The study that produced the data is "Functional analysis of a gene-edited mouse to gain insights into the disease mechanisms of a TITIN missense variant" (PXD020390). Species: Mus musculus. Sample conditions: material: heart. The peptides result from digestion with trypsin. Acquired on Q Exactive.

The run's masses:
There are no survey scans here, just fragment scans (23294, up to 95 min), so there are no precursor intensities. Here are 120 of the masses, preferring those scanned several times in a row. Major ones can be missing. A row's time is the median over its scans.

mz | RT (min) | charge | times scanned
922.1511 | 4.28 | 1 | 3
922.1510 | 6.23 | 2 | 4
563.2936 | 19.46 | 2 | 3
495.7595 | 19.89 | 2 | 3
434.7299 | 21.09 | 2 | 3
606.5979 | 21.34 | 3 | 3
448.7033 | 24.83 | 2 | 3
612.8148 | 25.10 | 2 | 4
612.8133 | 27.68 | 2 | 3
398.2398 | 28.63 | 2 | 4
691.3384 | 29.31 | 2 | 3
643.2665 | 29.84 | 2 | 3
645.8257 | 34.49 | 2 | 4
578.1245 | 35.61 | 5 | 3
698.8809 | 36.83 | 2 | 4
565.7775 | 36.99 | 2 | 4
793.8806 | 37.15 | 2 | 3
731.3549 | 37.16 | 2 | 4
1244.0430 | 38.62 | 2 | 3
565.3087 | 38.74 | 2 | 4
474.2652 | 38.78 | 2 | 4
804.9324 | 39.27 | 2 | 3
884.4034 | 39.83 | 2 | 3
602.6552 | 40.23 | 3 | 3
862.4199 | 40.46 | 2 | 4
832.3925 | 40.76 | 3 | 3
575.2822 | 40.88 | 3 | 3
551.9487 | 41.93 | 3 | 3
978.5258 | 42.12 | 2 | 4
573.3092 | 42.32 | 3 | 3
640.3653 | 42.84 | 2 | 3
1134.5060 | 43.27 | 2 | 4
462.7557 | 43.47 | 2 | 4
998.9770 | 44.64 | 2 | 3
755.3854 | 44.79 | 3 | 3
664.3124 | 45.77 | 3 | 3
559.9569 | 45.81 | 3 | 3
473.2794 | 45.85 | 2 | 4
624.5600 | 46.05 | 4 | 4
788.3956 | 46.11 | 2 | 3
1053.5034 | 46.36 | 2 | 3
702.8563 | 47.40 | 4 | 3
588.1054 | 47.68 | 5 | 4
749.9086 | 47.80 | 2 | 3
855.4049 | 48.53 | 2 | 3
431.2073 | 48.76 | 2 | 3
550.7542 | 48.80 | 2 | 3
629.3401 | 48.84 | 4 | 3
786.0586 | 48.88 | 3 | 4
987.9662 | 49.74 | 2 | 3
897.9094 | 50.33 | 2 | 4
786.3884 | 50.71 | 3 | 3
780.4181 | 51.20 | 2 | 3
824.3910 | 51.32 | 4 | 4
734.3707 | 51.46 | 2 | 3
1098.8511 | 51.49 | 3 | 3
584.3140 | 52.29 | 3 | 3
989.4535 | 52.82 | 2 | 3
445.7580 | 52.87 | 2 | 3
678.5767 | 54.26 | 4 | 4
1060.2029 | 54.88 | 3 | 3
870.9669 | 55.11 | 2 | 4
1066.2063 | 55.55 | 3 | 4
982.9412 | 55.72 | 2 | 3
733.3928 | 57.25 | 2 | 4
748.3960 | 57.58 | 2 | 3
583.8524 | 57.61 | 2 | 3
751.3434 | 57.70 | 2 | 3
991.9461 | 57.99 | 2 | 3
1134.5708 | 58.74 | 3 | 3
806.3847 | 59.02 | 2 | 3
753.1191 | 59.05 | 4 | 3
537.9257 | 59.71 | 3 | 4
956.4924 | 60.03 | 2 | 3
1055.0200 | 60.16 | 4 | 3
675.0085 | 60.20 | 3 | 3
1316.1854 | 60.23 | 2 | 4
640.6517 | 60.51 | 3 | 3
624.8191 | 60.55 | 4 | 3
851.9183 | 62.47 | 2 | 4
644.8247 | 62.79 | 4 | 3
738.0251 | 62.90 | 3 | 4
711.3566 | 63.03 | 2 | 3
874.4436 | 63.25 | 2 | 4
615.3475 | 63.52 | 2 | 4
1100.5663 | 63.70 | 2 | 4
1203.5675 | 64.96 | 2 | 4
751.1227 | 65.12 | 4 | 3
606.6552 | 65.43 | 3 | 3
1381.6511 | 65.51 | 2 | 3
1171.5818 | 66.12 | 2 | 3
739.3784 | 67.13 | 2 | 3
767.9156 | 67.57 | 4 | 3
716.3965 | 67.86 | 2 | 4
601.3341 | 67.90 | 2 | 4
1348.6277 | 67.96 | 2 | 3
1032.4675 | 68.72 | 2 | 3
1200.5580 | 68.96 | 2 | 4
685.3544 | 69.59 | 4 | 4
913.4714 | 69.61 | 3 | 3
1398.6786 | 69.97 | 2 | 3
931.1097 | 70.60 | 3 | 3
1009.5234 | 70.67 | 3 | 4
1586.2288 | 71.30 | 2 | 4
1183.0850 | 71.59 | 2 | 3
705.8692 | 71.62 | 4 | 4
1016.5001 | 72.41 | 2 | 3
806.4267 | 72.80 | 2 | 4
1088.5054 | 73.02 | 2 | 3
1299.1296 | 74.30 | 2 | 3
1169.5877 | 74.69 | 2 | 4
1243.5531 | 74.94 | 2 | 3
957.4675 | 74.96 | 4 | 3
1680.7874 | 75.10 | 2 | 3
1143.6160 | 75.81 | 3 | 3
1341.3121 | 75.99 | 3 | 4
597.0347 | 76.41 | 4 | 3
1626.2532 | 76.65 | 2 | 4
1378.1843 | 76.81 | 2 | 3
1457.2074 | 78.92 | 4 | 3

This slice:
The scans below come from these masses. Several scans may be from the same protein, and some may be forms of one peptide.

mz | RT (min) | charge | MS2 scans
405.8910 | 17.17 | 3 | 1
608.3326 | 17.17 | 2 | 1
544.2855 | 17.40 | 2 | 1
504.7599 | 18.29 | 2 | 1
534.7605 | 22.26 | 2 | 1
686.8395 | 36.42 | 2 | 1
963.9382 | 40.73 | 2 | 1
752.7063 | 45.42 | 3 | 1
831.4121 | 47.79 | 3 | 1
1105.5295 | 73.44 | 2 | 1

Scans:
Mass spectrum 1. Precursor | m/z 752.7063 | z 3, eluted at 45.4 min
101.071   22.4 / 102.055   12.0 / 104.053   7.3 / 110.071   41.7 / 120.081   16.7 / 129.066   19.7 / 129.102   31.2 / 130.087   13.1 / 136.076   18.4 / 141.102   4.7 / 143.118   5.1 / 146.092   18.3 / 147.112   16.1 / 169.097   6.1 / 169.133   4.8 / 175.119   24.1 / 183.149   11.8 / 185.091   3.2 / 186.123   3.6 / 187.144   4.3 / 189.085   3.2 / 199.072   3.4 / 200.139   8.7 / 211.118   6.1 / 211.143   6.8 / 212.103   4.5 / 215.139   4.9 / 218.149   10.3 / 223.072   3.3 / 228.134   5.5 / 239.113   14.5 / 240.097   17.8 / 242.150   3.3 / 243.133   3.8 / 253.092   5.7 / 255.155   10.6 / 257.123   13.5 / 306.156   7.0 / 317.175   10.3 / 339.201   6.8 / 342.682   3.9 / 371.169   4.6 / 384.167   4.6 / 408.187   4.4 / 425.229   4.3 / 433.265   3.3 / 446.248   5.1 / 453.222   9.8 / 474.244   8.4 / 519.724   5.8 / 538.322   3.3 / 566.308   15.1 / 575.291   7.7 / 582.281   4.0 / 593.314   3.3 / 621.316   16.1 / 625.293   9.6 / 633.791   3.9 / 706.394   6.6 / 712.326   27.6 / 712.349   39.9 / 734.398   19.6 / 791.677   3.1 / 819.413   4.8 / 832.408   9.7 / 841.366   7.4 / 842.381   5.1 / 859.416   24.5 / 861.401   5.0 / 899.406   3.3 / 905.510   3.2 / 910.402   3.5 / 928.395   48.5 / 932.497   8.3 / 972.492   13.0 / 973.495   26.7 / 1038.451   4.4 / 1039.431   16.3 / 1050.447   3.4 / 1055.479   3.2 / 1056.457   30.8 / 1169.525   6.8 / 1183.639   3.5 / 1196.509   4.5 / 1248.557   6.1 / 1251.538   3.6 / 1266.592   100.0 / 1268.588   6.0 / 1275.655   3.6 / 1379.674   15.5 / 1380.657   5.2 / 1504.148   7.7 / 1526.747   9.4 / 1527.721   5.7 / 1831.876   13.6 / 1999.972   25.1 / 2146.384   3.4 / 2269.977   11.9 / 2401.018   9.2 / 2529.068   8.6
Peptide call: QQPAPAHFLPIQSESSTFDR (99%)
Source protein: Supervillin (Svil, Q8K4L3)
Fragment annotation:
1266.592,y11
928.395,y8
110.071,imm(H)
712.349,b7-H2O
1056.457,y9
712.326,y6
973.495,b9-NH3
1999.972,y18
859.416,b8-H2O
175.119,y1
101.071,a1
240.097,b2-NH3
120.081,imm(F)
1039.431,y9-NH3
621.316,internal PAPAHF
1379.674,y12
566.308,internal PAHFL
239.113,b2-H2O
1831.876,y16
257.123,b2
972.492,b9-H2O
102.055,imm(E)
183.149,internal LP-CO
453.222,internal PAHF
832.408,y14^2
625.293,y5
1526.747,y13
474.244,internal PAPAH
575.291,b6-H2O
841.366,y7
306.156,internal PAH
211.143,internal LP
339.201,internal PIQ
1169.525,y10
169.097,internal PA
519.724,y9-H2O^2
141.102,internal PA-CO
408.187,b4-NH3
1038.451,y9-H2O
633.791,y11^2
1183.639,b11-NH3
910.402,y8-H2O
593.314,b6
242.150,internal IQ
189.085,internal ST

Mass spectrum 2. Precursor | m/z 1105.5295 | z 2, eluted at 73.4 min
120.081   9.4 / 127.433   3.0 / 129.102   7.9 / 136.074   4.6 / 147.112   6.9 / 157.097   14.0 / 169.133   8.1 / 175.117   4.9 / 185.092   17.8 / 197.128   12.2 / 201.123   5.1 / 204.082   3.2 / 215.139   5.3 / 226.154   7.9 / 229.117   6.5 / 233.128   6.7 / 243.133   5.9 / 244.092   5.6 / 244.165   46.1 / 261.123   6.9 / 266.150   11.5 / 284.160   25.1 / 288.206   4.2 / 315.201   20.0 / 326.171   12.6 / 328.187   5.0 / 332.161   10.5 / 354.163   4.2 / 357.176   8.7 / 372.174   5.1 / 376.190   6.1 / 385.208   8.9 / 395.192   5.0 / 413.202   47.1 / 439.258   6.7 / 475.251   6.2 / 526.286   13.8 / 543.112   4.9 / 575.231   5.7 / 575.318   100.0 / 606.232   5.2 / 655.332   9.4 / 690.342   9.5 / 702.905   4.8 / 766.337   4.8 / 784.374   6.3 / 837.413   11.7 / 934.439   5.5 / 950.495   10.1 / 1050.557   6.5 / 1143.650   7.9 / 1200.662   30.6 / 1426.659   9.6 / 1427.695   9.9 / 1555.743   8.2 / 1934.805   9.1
Peptide call: SPVELEEDFDVIFDPYAPK (99%)
Source protein: Supervillin (Svil, Q8K4L3)
Fragment annotation:
575.318,y5
413.202,b4
244.165,y2
284.160,b3
315.201,y3
185.092,b2
157.097,a2
526.286,b5
326.171,internal PVE
197.128,internal PV
837.413,y7
266.150,b3-H2O
332.161,internal PYA
950.495,y8
690.342,y6
655.332,b6
120.081,imm(F)
385.208,a4
1555.743,y13
169.133,internal PV-CO
129.102,y1-H2O
226.154,y2-H2O
261.123,internal PY
147.112,y1
233.128,internal PY-CO
439.258,internal PVEL
229.117,internal VE
784.374,b7
475.251,internal FDVI
243.133,internal EL
215.139,internal EL-CO
372.174,internal ELE
201.123,internal VE-CO
395.192,b4-H2O
328.187,internal DVI
136.074,imm(Y)
354.163,internal ELE-H2O

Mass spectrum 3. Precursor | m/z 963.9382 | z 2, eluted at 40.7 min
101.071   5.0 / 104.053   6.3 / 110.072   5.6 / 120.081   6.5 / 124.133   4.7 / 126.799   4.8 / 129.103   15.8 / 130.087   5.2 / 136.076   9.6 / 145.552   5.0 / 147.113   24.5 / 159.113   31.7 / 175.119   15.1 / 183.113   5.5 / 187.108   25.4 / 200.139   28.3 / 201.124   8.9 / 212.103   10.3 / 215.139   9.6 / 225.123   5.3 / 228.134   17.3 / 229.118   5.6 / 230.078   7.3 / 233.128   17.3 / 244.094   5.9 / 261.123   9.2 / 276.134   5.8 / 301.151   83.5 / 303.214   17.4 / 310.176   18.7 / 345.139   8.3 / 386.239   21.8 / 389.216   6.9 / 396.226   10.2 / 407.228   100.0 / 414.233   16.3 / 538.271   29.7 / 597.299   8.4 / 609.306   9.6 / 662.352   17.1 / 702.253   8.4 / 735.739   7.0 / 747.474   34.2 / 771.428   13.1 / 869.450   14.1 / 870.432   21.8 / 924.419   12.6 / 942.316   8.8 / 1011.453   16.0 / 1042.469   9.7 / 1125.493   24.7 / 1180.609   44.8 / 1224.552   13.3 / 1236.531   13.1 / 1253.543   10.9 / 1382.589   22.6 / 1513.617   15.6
Peptide call: SVNLMEQNSNNSAMPYK (99%)
Source protein: Supervillin (Svil, Q8K4L3)
Fragment annotation:
407.228,y3
301.151,b3
159.113,a2
538.271,y4
200.139,internal NL-CO
187.108,b2
1125.493,y10
147.113,y1
1382.589,y12
386.239,a4
310.176,y2
228.134,internal NL
233.128,internal PY-CO
414.233,b4
1011.453,y9
129.103,y1-H2O
1513.617,y13
1236.531,y11-NH3
924.419,y8
1253.543,y11
396.226,b4-H2O
136.076,imm(Y)
609.306,y5
261.123,internal PY
389.216,y3-H2O
104.053,imm(M)
130.087,y1-NH3
101.071,imm(Q)

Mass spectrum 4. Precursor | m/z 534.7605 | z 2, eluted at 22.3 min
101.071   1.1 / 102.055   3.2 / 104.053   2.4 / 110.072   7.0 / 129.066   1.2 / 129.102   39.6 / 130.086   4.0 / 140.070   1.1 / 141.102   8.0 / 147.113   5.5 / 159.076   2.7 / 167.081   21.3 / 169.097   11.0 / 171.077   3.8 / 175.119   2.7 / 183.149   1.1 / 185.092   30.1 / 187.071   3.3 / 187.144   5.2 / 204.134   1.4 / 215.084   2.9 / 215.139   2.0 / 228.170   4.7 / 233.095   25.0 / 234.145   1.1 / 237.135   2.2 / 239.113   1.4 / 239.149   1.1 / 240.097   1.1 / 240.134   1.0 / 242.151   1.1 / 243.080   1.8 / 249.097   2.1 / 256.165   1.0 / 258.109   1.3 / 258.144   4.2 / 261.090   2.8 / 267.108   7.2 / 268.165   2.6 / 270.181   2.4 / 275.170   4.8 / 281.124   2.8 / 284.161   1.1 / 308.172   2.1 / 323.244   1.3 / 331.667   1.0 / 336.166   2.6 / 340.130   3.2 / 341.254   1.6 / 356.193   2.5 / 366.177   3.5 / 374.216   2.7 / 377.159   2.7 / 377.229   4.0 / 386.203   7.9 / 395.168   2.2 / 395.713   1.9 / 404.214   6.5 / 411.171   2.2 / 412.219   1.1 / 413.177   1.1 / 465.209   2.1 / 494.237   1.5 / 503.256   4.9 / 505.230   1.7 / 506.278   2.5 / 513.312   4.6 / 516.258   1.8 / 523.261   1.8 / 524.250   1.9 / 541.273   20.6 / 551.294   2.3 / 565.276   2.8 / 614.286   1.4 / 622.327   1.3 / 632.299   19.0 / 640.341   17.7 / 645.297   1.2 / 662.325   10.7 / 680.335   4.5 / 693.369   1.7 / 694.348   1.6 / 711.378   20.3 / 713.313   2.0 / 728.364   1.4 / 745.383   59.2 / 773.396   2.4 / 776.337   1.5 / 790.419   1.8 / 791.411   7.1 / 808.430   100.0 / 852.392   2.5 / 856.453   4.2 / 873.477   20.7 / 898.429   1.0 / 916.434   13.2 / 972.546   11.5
Peptide call: EMPAVHEQK (99%)
Source protein: Triadin (Trdn, E9Q9K5)
Fragment annotation:
808.430,y7
129.102,y1-H2O
233.095,a2
541.273,y4
711.378,y6
640.341,y5
169.097,internal PA
662.325,internal PAVHEQ
141.102,internal PA-CO
386.203,y3-H2O
267.108,internal HE
791.411,y7-NH3
110.072,imm(H)
404.214,y3
147.113,y1
275.170,y2
258.144,y2-NH3
130.086,y1-NH3
366.177,internal VHE
102.055,a1
340.130,b3-H2O
261.090,b2
377.159,internal HEQ-H2O
268.165,internal PAV
356.193,y6^2
104.053,imm(M)
237.135,internal VH
395.168,internal HEQ
411.171,b4-H2O
249.097,internal HE-H2O
308.172,internal AVH
395.713,y7-H2O^2
524.250,y4-NH3
243.080,b2-H2O
523.261,y4-H2O
790.419,y7-H2O
693.369,y6-H2O
694.348,y6-NH3
494.237,internal VHEQ
776.337,b7-H2O
239.113,internal HE-CO
258.109,internal EQ
622.327,y5-H2O
240.097,internal EQ-H2O
101.071,imm(Q)

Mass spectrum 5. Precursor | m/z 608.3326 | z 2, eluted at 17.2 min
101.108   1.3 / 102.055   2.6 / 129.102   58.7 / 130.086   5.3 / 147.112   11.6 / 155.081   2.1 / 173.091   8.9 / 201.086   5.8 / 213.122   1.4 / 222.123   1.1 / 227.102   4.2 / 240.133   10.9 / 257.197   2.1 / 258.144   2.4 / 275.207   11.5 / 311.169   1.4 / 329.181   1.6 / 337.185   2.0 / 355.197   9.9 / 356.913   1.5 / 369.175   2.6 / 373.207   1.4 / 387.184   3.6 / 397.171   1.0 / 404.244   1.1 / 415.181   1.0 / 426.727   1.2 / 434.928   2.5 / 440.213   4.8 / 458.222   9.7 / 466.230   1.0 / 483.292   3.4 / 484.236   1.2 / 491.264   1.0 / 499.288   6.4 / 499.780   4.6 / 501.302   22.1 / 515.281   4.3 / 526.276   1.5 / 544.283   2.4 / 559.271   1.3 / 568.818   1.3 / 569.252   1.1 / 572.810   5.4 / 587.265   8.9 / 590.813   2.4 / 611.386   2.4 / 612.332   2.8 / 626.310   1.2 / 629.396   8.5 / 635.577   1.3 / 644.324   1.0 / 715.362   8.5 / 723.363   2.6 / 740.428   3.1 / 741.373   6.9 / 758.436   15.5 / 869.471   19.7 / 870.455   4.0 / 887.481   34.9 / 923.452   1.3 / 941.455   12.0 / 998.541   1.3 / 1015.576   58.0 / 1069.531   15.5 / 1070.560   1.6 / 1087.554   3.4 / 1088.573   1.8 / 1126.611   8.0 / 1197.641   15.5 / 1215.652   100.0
Peptide call: AEKEEKPEKK (99%)
Source protein: Triadin (Trdn, E9Q9K5)
Fragment annotation:
1215.652,precursor
129.102,y1-H2O
1015.576,y8
887.481,y7
501.302,y4
869.471,y7-H2O
758.436,y6
941.455,b8
147.112,y1
275.207,y2
240.133,internal EK-H2O
355.197,internal EKP
458.222,b4
587.265,b5
173.091,a2
629.396,y5
715.362,b6
1126.611,y9-H2O
499.288,y8-H2O^2
201.086,b2
572.810,y9^2
130.086,y1-NH3
440.213,b4-H2O
499.780,y8-NH3^2
515.281,internal KEEK
227.102,internal PE
870.455,y7-NH3
387.184,internal EKE
483.292,y4-H2O
740.428,y6-H2O
102.055,imm(E)
369.175,internal EKE-H2O
258.144,internal EK
611.386,y5-H2O
257.197,y2-H2O
337.185,internal EKP-H2O
329.181,b3
526.276,b9-H2O^2
311.169,b3-H2O
998.541,y8-NH3
101.108,imm(K)
923.452,b8-H2O
559.271,a5
484.236,internal EEKP
404.244,y3
569.252,b5-H2O

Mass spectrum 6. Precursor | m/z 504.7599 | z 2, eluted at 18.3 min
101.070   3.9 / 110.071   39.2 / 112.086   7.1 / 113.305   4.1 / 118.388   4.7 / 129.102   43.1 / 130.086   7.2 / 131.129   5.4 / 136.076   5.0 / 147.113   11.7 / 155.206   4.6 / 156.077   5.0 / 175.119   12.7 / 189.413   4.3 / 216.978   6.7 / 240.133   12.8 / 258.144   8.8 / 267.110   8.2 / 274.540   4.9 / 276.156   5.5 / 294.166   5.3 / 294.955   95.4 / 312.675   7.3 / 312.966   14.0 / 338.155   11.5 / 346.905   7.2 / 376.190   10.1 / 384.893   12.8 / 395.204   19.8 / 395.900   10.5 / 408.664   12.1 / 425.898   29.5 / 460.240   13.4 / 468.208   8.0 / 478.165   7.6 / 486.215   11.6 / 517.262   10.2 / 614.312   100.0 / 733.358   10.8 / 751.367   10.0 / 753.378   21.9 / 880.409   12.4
Peptide call: KEHPGPSEK (99%)
Source protein: Triadin (Trdn, E9Q9K5)
Fragment annotation:
614.312,y6
129.102,y1-H2O
110.071,imm(H)
395.204,b3
460.240,y4
240.133,b2-H2O
880.409,y8
147.113,y1
733.358,b7
517.262,y5
376.190,y7^2
751.367,y7
258.144,b2
267.110,internal EH
468.208,internal PGPSE
130.086,y1-NH3
276.156,y2

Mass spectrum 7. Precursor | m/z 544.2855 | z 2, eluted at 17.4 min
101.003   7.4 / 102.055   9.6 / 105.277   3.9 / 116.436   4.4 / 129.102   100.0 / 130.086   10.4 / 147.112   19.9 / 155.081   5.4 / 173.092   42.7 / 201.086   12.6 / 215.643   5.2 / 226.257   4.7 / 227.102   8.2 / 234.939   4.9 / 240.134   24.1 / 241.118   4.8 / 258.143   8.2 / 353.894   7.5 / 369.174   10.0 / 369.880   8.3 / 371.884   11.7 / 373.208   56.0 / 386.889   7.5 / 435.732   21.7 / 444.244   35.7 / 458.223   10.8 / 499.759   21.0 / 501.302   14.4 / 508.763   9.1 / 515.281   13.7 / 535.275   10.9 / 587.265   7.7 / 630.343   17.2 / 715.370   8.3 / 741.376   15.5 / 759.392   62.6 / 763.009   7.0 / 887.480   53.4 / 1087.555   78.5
Compared with scan 5, this peptide measures about 128.09 Da lighter. Shared peaks include that scan's b2, b4, b5 and y1. Moved by the same mass: that scan's y4 to 373.208 (y3 here), y5 to 501.302 (y4 here), y6 to 630.343 (y5 here), y7 to 759.392 (y6 here), y8 to 887.480 (y7 here).
Peptide call: AEKEEKPEK (99%)
Source protein: Triadin (Trdn, E9Q9K5)
Fragment annotation:
129.102,y1-H2O
1087.555,precursor
759.392,y6
373.208,y3
887.480,y7
173.092,a2
444.244,y7^2
435.732,y7-NH3^2
499.759,y8-H2O^2
147.112,y1
630.343,y5
741.376,y6-H2O
501.302,y4
515.281,internal KEEK
201.086,b2
535.275,precursor-H2O^2
458.223,b4
130.086,y1-NH3
102.055,imm(E)
508.763,y8^2
227.102,internal PE
258.143,y2-H2O
587.265,b5

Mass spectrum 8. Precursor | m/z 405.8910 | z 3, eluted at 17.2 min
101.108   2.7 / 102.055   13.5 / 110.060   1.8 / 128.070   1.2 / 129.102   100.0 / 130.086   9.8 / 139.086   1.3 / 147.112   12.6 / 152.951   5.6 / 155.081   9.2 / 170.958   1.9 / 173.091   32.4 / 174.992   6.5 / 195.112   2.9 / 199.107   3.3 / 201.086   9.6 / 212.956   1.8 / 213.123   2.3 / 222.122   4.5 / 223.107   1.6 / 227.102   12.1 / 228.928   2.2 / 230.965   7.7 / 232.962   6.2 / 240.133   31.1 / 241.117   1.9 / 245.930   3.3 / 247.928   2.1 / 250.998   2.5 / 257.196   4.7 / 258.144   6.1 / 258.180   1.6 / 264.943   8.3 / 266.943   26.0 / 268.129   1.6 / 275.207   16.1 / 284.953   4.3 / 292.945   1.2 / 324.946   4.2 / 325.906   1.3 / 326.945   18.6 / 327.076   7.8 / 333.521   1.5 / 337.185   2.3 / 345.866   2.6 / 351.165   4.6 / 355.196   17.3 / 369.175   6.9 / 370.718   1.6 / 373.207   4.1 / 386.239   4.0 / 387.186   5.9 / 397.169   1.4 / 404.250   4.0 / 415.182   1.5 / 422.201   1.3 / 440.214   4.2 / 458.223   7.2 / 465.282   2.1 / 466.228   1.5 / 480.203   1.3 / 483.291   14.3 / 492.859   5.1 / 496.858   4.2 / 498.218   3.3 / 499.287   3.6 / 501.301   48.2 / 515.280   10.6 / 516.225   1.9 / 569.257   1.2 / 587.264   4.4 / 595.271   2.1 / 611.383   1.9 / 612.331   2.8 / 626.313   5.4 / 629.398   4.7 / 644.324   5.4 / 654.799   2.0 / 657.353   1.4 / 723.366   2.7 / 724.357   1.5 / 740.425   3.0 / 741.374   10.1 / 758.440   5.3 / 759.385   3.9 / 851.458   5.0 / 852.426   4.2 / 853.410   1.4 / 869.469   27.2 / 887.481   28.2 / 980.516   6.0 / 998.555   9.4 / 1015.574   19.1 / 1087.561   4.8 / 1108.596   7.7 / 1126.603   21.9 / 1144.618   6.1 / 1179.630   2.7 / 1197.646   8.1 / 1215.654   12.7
Same neutral mass as scan 5, at another charge and at about the same time. Shared peaks include scan 5's y1, y2, y3, y4, y5, y6, y7 and y8.
Peptide call: AEKEEKPEKK (99%)
Source protein: Triadin (Trdn, E9Q9K5)
Fragment annotation:
129.102,y1-H2O
501.301,y4
173.091,a2
887.481,y7
869.469,y7-H2O
1126.603,y9-H2O
1015.574,y8
355.196,internal EKP
275.207,y2
483.291,y4-H2O
102.055,imm(E)
1215.654,precursor
147.112,y1
515.280,internal KEEK
130.086,y1-NH3
201.086,b2
998.555,y8-NH3
458.223,b4
369.175,internal EKE-H2O
1144.618,y9
387.186,internal EKE
758.440,y6
257.196,y2-H2O
629.398,y5
587.264,b5
440.214,b4-H2O
404.250,y3
386.239,y3-H2O
499.287,y8-H2O^2
740.425,y6-H2O
101.108,imm(K)
337.185,internal EKP-H2O
516.225,internal EKEE
611.383,y5-H2O
258.180,y2-NH3
370.718,y6-H2O^2
569.257,b5-H2O

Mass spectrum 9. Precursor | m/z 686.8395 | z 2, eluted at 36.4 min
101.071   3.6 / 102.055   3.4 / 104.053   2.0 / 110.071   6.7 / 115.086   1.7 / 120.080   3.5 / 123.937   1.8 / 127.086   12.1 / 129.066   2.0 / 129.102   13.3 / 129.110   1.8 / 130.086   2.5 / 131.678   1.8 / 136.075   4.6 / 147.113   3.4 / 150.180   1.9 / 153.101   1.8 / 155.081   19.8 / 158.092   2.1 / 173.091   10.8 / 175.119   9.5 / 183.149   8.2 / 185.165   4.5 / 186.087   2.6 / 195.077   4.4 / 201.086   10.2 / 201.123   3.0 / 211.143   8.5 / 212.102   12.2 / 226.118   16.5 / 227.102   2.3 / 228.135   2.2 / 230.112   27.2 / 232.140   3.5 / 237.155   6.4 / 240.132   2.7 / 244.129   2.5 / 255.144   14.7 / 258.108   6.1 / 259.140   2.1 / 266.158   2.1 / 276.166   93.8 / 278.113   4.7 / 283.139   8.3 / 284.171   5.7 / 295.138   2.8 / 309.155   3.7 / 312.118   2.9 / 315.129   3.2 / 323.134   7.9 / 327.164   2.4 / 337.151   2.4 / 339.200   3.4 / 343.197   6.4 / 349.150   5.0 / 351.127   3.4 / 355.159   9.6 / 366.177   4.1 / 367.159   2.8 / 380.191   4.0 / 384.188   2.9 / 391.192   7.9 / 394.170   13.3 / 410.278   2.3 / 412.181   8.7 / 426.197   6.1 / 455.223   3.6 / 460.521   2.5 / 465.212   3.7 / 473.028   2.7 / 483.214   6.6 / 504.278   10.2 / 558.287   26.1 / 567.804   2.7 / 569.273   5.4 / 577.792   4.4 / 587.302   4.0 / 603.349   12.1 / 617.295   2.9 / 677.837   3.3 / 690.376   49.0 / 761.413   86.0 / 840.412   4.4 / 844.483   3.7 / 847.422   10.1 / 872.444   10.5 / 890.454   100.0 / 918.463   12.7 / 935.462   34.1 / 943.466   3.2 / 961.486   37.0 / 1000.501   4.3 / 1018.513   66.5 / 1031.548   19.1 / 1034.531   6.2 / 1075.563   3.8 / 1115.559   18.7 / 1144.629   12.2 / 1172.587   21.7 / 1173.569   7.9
Peptide call: AEGPGAEASVLDTR (99%)
Source protein: Supervillin (Svil, Q8K4L3)
Fragment annotation:
890.454,y8
276.166,y2
761.413,y7
1018.513,y10
690.376,y6
961.486,y9
230.112,a3
558.287,y11^2
1172.587,y12
155.081,internal GP
1115.559,y11
394.170,b5-H2O
212.102,internal GPG
127.086,internal GP-CO
603.349,y5
173.091,a2
872.444,y8-H2O
504.278,y4
201.086,b2
355.159,b4
175.119,y1
412.181,b5
283.139,internal GPGA
391.192,y3
483.214,b6
426.197,internal PGAEA
258.108,b3
577.792,y12-H2O^2
1000.501,y10-H2O
465.212,b6-H2O
455.223,a6
102.055,imm(E)
677.837,precursor-H2O^2
384.188,a5
327.164,a4
337.151,b4-H2O
158.092,y1-NH3
259.140,y2-NH3
Apparently also in the isolation window: GAPIVPTESSISSK (2+), giving b2 129.066, y1 147.113, b3 226.118, b4 339.200, y9 935.462, y10 1034.531

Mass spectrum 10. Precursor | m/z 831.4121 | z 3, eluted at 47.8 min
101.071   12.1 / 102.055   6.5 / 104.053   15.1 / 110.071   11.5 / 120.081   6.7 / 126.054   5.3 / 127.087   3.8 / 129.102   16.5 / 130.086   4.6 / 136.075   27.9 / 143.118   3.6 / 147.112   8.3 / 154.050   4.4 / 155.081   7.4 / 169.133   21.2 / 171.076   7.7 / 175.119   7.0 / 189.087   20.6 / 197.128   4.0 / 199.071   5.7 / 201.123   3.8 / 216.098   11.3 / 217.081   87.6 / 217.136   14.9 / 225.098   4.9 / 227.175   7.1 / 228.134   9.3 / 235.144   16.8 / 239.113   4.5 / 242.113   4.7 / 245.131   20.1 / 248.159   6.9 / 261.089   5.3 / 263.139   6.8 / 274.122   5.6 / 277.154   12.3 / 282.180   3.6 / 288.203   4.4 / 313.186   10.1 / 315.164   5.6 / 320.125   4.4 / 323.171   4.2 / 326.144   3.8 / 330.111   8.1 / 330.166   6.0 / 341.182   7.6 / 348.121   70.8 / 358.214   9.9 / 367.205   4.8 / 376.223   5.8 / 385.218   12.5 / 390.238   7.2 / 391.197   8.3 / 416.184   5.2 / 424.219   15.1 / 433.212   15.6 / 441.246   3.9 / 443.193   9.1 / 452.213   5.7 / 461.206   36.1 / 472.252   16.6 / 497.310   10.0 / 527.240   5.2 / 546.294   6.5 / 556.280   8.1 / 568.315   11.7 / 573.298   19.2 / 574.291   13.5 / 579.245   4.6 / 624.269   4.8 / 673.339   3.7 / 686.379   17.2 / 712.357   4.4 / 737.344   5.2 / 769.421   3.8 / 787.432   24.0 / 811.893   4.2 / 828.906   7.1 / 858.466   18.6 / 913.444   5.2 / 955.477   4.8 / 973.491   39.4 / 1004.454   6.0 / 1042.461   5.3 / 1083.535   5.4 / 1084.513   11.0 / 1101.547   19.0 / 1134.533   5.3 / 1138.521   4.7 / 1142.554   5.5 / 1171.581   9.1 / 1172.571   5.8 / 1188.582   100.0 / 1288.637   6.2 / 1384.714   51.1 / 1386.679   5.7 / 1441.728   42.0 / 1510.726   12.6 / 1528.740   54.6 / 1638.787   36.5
Peptide call: SEMLLYVQSGPVSQDATLTSHTK (99%)
Source protein: Supervillin (Svil, Q8K4L3)
Fragment annotation:
1188.582,y11
217.081,b2
348.121,b3
1528.740,y15
1384.714,y13
1441.728,y14
973.491,y9
1638.787,y16-H2O
461.206,b4
136.075,imm(Y)
787.432,y7
169.133,internal PV-CO
189.087,a2
245.131,internal ML
573.298,y5
1101.547,y10
858.466,y8
686.379,y6
235.144,internal YV-CO
472.252,y4
129.102,y1-H2O
433.212,a4
104.053,imm(M)
217.136,internal ML-CO
574.291,b5
1510.726,y15-H2O
385.218,y3
277.154,internal LY
101.071,imm(Q)
110.071,imm(H)
216.098,internal QS
1084.513,y10-NH3
358.214,internal MLL
228.134,internal VQ
443.193,b4-H2O
391.197,internal YVQ
147.112,y1
556.280,b5-H2O
330.111,b3-H2O
341.182,internal SGPV
155.081,internal GP
390.238,internal LLY
227.175,internal LL
828.906,y16^2
248.159,y2
263.139,internal YV
102.055,imm(E)
546.294,a5
376.223,internal LYV
199.071,b2-H2O
315.164,internal VQS
1083.535,y10-H2O
261.089,internal EM
737.344,b6
225.098,internal SH
367.205,y3-H2O
955.477,y9-H2O
242.113,internal SGP
130.086,y1-NH3
239.113,internal HT
712.357,y14-H2O^2
320.125,a3
197.128,internal PV
769.421,y7-H2O
127.087,internal GP-CO
326.144,internal TSH

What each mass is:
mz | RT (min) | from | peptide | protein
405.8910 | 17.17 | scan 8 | AEKEEKPEKK | Trdn
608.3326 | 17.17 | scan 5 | AEKEEKPEKK | Trdn
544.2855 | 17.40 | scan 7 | AEKEEKPEK | Trdn
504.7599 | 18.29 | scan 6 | KEHPGPSEK | Trdn
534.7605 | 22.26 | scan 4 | EMPAVHEQK | Trdn
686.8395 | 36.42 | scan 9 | AEGPGAEASVLDTR | Svil
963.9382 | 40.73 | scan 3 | SVNLMEQNSNNSAMPYK | Svil
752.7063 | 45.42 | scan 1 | QQPAPAHFLPIQSESSTFDR | Svil
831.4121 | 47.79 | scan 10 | SEMLLYVQSGPVSQDATLTSHTK | Svil
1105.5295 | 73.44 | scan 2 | SPVELEEDFDVIFDPYAPK | Svil

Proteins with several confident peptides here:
- Scans 1, 2, 3, 9 and 10: 5 peptides of Supervillin (Svil, Q8K4L3). These scans cover residues 313-332, 473-495, 539-552, 1278-1296 and 1381-1397 of its 2170 residues.
- Scans 4, 5, 6, 7 and 8: 4 peptides of Triadin (Trdn, E9Q9K5). These scans cover residues 149-158, 254-262 and 406-414 of its 693 residues.